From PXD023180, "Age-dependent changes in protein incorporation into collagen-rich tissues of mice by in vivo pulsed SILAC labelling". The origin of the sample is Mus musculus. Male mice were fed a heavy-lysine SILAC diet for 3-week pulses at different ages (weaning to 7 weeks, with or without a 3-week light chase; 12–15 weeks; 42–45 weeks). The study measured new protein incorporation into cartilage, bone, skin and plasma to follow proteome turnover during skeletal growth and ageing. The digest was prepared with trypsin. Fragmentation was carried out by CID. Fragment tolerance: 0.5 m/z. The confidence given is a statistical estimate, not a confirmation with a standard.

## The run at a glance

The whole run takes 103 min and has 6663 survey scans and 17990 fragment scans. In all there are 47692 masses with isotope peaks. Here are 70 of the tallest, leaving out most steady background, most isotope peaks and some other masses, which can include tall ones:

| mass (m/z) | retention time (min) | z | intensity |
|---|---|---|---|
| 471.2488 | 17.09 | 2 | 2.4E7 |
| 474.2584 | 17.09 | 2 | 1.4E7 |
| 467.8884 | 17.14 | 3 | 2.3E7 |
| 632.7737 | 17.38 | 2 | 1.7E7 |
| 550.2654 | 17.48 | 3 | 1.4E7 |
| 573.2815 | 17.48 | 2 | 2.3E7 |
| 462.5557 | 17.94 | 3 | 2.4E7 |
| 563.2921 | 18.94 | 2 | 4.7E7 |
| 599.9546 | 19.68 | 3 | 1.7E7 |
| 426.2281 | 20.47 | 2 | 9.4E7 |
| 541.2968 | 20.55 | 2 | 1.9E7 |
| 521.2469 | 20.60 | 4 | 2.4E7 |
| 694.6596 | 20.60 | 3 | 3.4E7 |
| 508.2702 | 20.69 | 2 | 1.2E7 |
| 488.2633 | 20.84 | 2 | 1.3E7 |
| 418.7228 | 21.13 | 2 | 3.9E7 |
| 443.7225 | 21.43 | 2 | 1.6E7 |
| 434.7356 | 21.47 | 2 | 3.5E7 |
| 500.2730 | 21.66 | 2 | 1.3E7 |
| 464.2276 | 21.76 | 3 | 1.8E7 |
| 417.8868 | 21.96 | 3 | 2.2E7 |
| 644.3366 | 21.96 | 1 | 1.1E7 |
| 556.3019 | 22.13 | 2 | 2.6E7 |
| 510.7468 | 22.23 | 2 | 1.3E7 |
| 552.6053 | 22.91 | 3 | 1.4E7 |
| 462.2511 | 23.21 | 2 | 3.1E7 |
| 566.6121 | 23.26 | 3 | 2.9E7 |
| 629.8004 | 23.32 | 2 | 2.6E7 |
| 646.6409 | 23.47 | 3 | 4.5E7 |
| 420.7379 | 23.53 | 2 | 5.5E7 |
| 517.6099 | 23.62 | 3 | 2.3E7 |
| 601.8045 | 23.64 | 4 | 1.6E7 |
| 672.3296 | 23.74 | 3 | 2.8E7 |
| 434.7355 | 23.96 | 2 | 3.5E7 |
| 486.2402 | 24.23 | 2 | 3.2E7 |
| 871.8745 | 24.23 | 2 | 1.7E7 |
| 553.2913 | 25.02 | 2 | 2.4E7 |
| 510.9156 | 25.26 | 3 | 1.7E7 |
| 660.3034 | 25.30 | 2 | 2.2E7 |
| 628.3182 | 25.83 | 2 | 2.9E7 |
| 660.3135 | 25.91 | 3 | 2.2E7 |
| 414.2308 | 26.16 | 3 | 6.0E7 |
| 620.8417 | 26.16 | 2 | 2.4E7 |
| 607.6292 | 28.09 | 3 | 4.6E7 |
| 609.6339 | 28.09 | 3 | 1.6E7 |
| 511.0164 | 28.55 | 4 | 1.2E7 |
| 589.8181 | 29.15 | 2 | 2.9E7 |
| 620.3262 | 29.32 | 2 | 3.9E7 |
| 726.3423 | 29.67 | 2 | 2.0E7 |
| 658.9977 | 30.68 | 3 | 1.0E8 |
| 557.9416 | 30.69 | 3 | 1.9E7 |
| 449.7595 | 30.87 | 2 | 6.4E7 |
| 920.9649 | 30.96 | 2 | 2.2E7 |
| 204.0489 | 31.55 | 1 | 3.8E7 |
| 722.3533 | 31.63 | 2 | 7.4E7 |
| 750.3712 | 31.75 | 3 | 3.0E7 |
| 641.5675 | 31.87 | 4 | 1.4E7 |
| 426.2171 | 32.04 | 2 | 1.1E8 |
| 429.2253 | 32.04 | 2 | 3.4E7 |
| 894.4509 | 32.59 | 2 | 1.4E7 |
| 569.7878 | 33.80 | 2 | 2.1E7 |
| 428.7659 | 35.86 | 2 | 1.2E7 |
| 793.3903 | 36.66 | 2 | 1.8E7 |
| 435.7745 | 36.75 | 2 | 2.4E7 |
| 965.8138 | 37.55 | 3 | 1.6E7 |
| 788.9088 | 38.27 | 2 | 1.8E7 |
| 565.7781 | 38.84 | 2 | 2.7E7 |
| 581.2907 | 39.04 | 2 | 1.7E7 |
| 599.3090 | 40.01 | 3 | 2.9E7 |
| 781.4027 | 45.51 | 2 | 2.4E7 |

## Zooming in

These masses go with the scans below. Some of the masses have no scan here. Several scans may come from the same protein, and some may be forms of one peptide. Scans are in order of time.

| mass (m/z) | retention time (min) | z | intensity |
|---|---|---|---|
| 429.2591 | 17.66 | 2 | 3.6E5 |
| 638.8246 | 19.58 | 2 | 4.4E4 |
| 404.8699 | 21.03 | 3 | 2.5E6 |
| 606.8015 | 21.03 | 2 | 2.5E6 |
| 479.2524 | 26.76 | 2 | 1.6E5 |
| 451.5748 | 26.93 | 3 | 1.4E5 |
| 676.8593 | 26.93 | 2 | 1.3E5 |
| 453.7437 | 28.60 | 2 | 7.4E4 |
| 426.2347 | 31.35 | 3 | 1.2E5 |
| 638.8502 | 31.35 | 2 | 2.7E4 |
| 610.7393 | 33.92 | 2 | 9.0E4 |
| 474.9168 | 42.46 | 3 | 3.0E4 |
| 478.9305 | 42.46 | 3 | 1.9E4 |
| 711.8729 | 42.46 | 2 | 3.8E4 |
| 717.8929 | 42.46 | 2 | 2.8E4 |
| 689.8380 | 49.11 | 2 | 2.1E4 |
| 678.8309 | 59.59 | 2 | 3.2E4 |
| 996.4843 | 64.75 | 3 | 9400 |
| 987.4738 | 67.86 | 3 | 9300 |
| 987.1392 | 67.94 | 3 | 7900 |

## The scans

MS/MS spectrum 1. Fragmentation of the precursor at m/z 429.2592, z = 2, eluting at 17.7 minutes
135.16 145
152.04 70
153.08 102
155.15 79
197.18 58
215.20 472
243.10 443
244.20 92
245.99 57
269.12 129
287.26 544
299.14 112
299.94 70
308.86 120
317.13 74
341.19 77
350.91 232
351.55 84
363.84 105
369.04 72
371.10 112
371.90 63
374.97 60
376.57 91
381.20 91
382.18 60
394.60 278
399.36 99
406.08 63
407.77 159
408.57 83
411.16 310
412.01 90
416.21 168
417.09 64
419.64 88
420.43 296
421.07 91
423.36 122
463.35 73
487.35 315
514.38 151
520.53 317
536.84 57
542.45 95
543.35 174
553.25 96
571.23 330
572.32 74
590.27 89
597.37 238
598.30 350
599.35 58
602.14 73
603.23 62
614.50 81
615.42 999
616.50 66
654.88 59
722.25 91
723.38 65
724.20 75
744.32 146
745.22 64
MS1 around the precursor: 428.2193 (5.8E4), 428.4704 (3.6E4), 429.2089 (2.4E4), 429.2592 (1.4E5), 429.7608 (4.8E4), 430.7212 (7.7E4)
Proposed peptide: LEQAEK[+6.0201]K[+6.0201] (99%)
From: Tropomyosin beta chain (Tpm2, P58774)
Peak identities:
y1-H2O 135.16
y1 153.08
a2 215.20
b2 243.10
y2-H2O 269.12
y2 287.26
b3 371.10
y3 416.21
y3 iso1 417.09
precursor-H2O^2 420.43
y4 487.35
b5-H2O 553.25
b5 571.23
b5 iso1 572.32
y5-H2O 597.37
y5 615.42
y5 iso1 616.50
y6 744.32
y6 iso1 745.22

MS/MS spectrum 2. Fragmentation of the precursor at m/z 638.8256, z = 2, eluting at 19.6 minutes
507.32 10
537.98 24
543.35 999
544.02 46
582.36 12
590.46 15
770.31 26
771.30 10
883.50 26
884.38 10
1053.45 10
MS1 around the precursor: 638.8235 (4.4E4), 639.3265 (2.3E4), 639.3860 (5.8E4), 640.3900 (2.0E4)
Proposed peptide: SDGK[+6.0201]ISEQSDAK[+6.0201] (90%)
From: ATP synthase F(1) complex subunit alpha, mitochondrial (Atp5f1a, Q03265)
Peak identities:
b5 507.32
y10^2 537.98
y7 770.31
y7 iso1 771.30
y8 883.50
y8 iso1 884.38
b10 1053.45

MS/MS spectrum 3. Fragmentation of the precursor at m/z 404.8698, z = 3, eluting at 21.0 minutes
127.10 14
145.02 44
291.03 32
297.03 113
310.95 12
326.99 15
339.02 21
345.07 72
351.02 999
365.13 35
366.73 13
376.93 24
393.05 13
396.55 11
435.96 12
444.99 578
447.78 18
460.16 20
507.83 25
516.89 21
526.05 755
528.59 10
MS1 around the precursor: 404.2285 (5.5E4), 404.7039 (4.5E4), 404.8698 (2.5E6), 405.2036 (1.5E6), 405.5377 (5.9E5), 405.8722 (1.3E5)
Proposed peptide: AHTGGTLDDGIR (90%)
From: Zinc finger protein GLI2 (Gli2, Q0VGT2)
Peak identities:
a4 339.02
y3 345.07
b8^2 376.93

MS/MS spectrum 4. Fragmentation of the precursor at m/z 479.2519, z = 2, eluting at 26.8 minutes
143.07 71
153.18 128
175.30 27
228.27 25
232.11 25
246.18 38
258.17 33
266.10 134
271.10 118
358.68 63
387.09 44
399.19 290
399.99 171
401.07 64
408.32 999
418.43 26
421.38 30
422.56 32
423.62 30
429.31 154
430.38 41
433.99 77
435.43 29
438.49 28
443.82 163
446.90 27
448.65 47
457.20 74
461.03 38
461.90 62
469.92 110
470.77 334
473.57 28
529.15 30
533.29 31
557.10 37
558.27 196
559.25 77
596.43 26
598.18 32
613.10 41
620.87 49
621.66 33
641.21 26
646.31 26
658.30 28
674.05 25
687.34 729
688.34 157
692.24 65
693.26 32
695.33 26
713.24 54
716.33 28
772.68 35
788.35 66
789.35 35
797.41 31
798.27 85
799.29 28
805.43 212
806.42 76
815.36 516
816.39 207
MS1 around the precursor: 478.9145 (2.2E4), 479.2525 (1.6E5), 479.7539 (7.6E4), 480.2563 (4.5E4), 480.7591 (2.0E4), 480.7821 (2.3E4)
Proposed peptide: AAQEEYIK[+6.0201] (99%)
From: Fructose-bisphosphate aldolase A (Aldoa, P05064)
Peak identities:
b2 143.07
y1 153.18
y2 266.10
b3 271.10
y6-H2O^2 399.19
y6^2 408.32
y3 429.31
y3 iso1 430.38
y7^2 443.82
b5 529.15
y4 558.27
y4 iso1 559.25
y5 687.34
y5 iso1 688.34
b6 692.24
b6 iso1 693.26
b7-NH3 788.35
b7-NH3 iso1 789.35
y6-H2O 797.41
y6-NH3 798.27
y6-NH3 iso1 799.29
b7 805.43
b7 iso1 806.42
y6 815.36
y6 iso1 816.39

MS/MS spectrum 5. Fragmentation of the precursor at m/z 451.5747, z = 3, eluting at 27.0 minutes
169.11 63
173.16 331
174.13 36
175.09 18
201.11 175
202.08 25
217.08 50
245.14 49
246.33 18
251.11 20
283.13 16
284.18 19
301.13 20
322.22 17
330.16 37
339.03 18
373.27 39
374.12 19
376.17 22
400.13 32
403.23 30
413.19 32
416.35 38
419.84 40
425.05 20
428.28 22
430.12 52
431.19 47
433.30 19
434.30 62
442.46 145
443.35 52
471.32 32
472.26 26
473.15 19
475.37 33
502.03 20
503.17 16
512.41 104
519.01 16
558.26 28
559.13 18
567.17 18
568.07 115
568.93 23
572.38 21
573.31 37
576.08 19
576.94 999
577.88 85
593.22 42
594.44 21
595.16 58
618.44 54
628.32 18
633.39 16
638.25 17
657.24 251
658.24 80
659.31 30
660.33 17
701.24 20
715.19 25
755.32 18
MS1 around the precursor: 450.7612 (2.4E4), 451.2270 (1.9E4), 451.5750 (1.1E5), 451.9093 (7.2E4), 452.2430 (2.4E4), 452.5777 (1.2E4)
Proposed peptide: SLEAQADK[+6.0201]YSTK[+6.0201] (95%)
From: Tropomyosin beta chain (Tpm2, P58774)
Peak identities:
a2 173.16
b2 201.11
b3 330.16
y9^2 512.41
y10-H2O^2 568.07
y10^2 576.94
b7 715.19

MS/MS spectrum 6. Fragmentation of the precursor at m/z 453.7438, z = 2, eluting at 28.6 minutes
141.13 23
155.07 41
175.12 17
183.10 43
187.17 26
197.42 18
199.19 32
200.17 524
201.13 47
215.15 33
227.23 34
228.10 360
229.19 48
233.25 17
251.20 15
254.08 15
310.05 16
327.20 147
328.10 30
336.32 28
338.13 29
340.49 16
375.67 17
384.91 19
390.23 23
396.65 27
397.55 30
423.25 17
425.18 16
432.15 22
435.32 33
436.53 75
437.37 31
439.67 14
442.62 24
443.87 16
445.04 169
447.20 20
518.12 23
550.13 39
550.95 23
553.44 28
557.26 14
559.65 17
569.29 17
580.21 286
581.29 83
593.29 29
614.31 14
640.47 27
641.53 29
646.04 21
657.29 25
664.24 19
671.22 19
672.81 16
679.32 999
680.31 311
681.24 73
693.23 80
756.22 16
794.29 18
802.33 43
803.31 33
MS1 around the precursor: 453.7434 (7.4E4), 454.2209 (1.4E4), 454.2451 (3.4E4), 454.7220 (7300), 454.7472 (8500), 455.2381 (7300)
Proposed peptide: NIVQNYR (65%)
From: Sideroflexin-3 (Sfxn3, Q91V61), if the peptide is right
Peak identities:
a2 200.17
b2 228.10
b3 327.20
y2 338.13
precursor-H2O^2 445.04
y4 580.21
y4 iso1 581.29
y5 679.32
y5 iso1 680.31

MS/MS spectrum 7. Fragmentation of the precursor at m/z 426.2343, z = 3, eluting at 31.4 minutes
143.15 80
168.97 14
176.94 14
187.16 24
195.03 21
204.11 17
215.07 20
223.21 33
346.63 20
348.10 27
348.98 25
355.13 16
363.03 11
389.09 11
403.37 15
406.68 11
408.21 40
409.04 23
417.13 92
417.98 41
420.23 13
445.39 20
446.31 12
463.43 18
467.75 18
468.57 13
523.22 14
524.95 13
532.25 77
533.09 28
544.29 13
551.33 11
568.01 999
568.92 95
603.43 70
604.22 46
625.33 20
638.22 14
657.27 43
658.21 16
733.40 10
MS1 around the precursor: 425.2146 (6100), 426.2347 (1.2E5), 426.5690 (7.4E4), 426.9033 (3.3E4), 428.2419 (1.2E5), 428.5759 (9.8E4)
Proposed peptide: AAAENEFVGLKK (99%)
From: Keratin, type II cytoskeletal 75 (Krt75, Q8BGZ7) (or a close relative)
Peak identities:
b2 143.15
y4^2 223.21
b8^2 417.13
y9^2 532.25
y10^2 568.01
y11^2 603.43

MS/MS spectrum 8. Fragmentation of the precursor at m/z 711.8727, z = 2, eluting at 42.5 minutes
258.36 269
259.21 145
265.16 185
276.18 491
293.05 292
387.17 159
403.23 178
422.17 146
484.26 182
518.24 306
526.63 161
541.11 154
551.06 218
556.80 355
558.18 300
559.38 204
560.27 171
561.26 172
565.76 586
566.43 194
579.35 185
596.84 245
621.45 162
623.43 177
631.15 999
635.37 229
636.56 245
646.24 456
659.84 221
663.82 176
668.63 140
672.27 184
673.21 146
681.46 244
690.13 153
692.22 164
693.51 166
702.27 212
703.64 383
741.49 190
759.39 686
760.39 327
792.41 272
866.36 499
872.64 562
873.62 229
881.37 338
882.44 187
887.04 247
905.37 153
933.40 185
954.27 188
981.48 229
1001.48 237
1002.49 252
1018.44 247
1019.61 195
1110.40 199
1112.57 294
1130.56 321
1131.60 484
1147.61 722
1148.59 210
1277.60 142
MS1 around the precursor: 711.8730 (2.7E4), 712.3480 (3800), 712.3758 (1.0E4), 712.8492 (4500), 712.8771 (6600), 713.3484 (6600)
Proposed peptide: YEEEIKLLEEK (99%)
From: Tropomyosin beta chain (Tpm2, P58774)
Peak identities:
a2 265.16
y2 276.18
b2 293.05
y3-H2O 387.17
b3 422.17
y4 518.24
b4 551.06
y9^2 565.76
y5 631.15
b5-H2O 646.24
precursor-NH3^2 703.64
y6-H2O 741.49
y6 759.39
y6 iso1 760.39
b6 792.41
y7 872.64
y7 iso1 873.62
b7 905.37
y8 or b8-NH3 1001.48
b8 1018.44
b8 iso1 1019.61
y9-H2O 1112.57
y9 1130.56
b9 1147.61
b9 iso1 1148.59

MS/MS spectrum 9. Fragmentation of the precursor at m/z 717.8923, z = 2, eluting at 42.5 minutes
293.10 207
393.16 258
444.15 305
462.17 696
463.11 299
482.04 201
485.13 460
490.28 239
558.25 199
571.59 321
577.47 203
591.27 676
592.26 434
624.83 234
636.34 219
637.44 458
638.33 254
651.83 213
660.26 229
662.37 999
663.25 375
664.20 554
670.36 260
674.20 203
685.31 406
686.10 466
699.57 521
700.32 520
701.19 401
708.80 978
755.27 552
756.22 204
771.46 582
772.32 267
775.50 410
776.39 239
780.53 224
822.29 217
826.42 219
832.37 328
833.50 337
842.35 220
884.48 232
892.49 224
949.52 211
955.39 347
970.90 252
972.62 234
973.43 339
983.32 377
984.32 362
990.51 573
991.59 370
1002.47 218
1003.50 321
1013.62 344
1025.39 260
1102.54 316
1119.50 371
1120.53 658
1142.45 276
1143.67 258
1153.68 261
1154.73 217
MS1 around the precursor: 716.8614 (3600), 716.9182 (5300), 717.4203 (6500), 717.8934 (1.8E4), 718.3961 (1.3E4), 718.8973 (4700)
Compared with scan 8, the neutral mass is about 12.04 Da heavier. The peaks in common include scan 8's b2. Moved by the same mass: that scan's y6 to 771.46, y7 to 884.48, y9 to 1142.45.
Proposed peptide: YEEEIK[+6.0201]LLEEK[+6.0201] (99%)
From: Tropomyosin beta chain (Tpm2, P58774)
Peak identities:
b2 293.10
y3-H2O 393.16
b9^2 577.47
y10^2 or a5 636.34
y5 637.44
b5 664.20
precursor-H2O^2 708.80
y6 771.46
y6 iso1 772.32
y7 884.48
y8 1013.62
y9 1142.45
b9 1153.68
b9 iso1 1154.73

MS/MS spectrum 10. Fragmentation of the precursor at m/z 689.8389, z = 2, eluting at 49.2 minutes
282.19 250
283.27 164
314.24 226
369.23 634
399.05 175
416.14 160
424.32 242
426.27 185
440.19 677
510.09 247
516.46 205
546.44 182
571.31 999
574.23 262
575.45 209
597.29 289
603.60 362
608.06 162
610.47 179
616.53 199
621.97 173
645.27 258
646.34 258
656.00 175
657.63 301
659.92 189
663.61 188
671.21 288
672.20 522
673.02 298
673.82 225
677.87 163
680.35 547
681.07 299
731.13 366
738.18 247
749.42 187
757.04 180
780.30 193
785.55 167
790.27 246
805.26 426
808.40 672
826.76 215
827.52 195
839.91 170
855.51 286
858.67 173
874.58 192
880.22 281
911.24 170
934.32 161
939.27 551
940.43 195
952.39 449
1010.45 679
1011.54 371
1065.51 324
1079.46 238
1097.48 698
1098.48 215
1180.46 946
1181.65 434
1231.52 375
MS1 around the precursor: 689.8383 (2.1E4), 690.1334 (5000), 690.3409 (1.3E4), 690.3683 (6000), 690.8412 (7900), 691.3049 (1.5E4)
Proposed peptide: VVDLM[+15.9949]AYMASK[+6.0201]E (99%)
From: Glyceraldehyde-3-phosphate dehydrogenase (Gapdh, P16858)
Peak identities:
y2 282.19
b3 314.24
y3 369.23
y4 440.19
y5 571.31
b5 574.23
b6 645.27
precursor-H2O^2 680.35
b7-H2O 790.27
y7 805.26
b7 808.40
b8 939.27
b8 iso1 940.43
y8 952.39
b9 1010.45
b9 iso1 1011.54
y9 1065.51
b10-H2O 1079.46
b10 1097.48
b10 iso1 1098.48
y10 1180.46
y10 iso1 1181.65
b11 1231.52

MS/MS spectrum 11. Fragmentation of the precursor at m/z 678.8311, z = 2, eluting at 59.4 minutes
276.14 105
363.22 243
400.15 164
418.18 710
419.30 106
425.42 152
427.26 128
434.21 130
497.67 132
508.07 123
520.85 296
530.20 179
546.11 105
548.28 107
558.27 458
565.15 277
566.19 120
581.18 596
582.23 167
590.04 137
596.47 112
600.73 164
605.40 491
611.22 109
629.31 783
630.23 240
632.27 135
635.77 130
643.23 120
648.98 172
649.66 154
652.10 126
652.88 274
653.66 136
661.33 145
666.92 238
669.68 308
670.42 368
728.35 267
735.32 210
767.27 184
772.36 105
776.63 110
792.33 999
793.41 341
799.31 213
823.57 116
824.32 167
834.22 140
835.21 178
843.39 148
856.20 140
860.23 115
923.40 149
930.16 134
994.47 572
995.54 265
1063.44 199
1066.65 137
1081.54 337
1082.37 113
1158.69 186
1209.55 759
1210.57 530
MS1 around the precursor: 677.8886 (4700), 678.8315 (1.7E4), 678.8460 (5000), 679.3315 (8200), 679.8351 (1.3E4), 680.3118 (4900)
Proposed peptide: VVDLMAYMASKE (99%)
From: Glyceraldehyde-3-phosphate dehydrogenase (Gapdh, P16858)
Peak identities:
y2 276.14
y3 363.22
y7^2 400.15
b4 427.26
y4 434.21
a5 530.20
b5 558.27
y5 565.15
y5 iso1 566.19
b11^2 605.40
b6-H2O 611.22
b6 629.31
b6 iso1 630.23
precursor-H2O^2 669.68
y6 728.35
b7 792.33
b7 iso1 793.41
y7 799.31
b8 923.40
b9 994.47
b9 iso1 995.54
b10-H2O 1063.44
b10 1081.54
b10 iso1 1082.37
b11 1209.55
b11 iso1 1210.57

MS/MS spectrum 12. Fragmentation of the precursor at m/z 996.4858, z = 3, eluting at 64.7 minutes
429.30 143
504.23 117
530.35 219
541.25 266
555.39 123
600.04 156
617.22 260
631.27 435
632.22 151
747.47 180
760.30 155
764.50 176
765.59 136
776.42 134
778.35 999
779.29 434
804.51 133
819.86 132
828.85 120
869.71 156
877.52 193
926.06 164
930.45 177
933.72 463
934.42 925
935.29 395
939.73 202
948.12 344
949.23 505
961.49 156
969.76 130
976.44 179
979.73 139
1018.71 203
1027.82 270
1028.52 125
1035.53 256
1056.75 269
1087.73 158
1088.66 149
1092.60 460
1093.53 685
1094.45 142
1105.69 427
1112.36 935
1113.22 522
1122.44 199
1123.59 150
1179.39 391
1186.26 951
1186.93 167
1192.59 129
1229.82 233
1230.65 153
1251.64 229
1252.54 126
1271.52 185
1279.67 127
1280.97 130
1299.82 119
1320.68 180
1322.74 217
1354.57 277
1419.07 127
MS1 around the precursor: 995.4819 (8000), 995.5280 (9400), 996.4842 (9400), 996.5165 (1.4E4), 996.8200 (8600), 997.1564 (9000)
Proposed peptide: DPTNIK[+6.0201]WGEAGAEYVVESTGVFTTM[+15.9949]EK[+6.0201] (99%)
From: Glyceraldehyde-3-phosphate dehydrogenase (Gapdh, P16858)
Peak identities:
y3 429.30
y4 530.35
b5 541.25
y5 631.27
y5 iso1 632.22
y6 778.35
y6 iso1 779.29
b15^2 819.86
y7 877.52
b17^2 933.72
y8 934.42
y8 iso1 935.29
b19-H2O^2 1018.71
b19^2 1027.82
y9 1035.53
b21^2 1105.69
y10 1122.44
y10 iso1 1123.59
b22^2 1179.39
b23^2 1229.82
y11 1251.64
y11 iso1 1252.54
y23^2 1280.97

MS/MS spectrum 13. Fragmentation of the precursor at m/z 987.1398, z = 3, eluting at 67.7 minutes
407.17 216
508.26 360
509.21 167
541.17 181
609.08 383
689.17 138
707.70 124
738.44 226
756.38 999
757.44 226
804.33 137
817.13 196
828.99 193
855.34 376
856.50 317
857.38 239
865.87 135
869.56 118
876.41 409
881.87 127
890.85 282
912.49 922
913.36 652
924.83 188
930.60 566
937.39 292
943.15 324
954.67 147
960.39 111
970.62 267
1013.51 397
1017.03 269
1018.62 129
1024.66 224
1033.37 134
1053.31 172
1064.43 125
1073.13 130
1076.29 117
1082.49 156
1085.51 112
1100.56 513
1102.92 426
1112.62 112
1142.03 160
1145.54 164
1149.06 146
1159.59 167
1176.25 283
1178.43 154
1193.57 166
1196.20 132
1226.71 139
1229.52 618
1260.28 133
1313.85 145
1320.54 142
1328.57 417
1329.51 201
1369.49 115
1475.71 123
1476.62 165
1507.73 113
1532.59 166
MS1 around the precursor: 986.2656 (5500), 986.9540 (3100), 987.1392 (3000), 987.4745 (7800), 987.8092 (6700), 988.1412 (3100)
Proposed peptide: DPTNIKWGEAGAEYVVESTGVFTTMEK (99%)
From: Glyceraldehyde-3-phosphate dehydrogenase (Gapdh, P16858)
Peak identities:
y3 407.17
y4 508.26
y4 iso1 509.21
b5 541.17
y6 756.38
y6 iso1 757.44
y7 or b7 855.34
b16^2 865.87
y8 or b8 912.49
y17^2 924.83
b17^2 930.60
y18^2 960.39
y9 1013.51
y19^2 or b19^2 1024.66
y20^2 or b20^2 1053.31
y10-H2O 1082.49
y10 1100.56
b21^2 1102.92
b10 1112.62
b22^2 1176.25
b23^2 1226.71
y11 1229.52
y12 1328.57
y12 iso1 1329.51
b13 1369.49
b14 1532.59

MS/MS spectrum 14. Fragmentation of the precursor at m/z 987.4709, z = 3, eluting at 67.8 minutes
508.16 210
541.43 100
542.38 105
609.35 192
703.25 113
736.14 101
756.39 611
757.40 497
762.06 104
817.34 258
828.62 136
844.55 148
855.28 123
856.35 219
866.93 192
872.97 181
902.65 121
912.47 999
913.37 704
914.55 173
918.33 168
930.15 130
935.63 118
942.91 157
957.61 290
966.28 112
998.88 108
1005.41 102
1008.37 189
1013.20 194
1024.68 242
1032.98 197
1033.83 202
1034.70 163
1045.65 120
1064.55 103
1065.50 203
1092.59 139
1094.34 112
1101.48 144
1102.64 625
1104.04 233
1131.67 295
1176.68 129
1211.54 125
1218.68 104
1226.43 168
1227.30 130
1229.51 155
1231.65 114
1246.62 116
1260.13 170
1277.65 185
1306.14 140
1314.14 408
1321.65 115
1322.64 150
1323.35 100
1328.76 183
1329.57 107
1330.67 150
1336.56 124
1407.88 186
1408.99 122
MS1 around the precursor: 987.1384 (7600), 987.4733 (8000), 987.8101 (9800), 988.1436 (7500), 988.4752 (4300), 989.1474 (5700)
Compared with scan 13, this peptide measures about 0.99 Da heavier. Recurring here: that scan's b21^2, b22^2, y4, y6, y11 and y12.
Proposed peptide: DPTN[+0.9840]IKWGEAGAEYVVESTGVFTTMEK (55%); DPTNIKWGEAGAEYVVESTGVFTTMEK isolated at M+1 (30%)
Deamidation and a 13C precursor both add about 1 Da.
From: Glyceraldehyde-3-phosphate dehydrogenase (Gapdh, P16858)
Peak identities, taking the likeliest candidate:
y4 508.16
y5 609.35
y6 756.39
y7 855.28
b7 856.35
y8 912.47
y19^2 1024.68
b21^2 1102.64
b22^2 1176.68
y11-H2O 1211.54
y11 1229.51
b24^2 1277.65
y12 1328.76
y12 iso1 1329.57
b26^2 1407.88

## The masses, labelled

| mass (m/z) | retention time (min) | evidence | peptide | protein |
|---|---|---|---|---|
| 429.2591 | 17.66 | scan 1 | LEQAEK[+6.0201]K[+6.0201] | Tpm2 |
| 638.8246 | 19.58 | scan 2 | SDGK[+6.0201]ISEQSDAK[+6.0201] | Atp5f1a |
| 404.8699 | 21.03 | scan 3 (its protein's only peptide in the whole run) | AHTGGTLDDGIR | Gli2 (rests on one peptide) |
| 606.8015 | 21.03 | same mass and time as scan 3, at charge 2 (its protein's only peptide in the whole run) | AHTGGTLDDGIR | Gli2 (rests on one peptide) |
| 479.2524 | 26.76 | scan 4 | AAQEEYIK[+6.0201] | Aldoa |
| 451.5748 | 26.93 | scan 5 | SLEAQADK[+6.0201]YSTK[+6.0201] | Tpm2 |
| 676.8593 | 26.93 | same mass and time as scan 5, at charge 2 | SLEAQADK[+6.0201]YSTK[+6.0201] | Tpm2 |
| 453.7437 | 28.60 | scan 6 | NIVQNYR (uncertain) | Sfxn3, if the peptide is right |
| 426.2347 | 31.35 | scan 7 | AAAENEFVGLKK | Krt75 (or a close relative) |
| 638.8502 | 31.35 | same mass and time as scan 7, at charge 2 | AAAENEFVGLKK | Krt75 (or a close relative) |
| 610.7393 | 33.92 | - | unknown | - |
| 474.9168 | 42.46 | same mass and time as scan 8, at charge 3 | YEEEIKLLEEK | Tpm2 |
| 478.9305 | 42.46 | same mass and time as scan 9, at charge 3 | YEEEIK[+6.0201]LLEEK[+6.0201] | Tpm2 |
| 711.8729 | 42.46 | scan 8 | YEEEIKLLEEK | Tpm2 |
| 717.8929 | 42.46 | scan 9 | YEEEIK[+6.0201]LLEEK[+6.0201] | Tpm2 |
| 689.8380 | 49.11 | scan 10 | VVDLM[+15.9949]AYMASK[+6.0201]E | Gapdh |
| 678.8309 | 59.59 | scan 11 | VVDLMAYMASKE | Gapdh |
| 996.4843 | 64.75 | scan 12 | DPTNIK[+6.0201]WGEAGAEYVVESTGVFTTM[+15.9949]EK[+6.0201] | Gapdh |
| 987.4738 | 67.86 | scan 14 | DPTN[+0.9840]IKWGEAGAEYVVESTGVFTTMEK (uncertain) | Gapdh |
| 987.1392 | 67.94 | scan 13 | DPTNIKWGEAGAEYVVESTGVFTTMEK | Gapdh |

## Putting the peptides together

- Scans 1, 5, 8 and 9: 3 peptides of Tropomyosin beta chain (Tpm2, P58774). These scans cover residues 71-77, 206-217 and 221-231 of its 284 residues.
- Scans 10, 11, 12, 13 and 14: 2 peptides of Glyceraldehyde-3-phosphate dehydrogenase (Gapdh, P16858). These scans cover residues 79-105 and 322-333 of its 333 residues.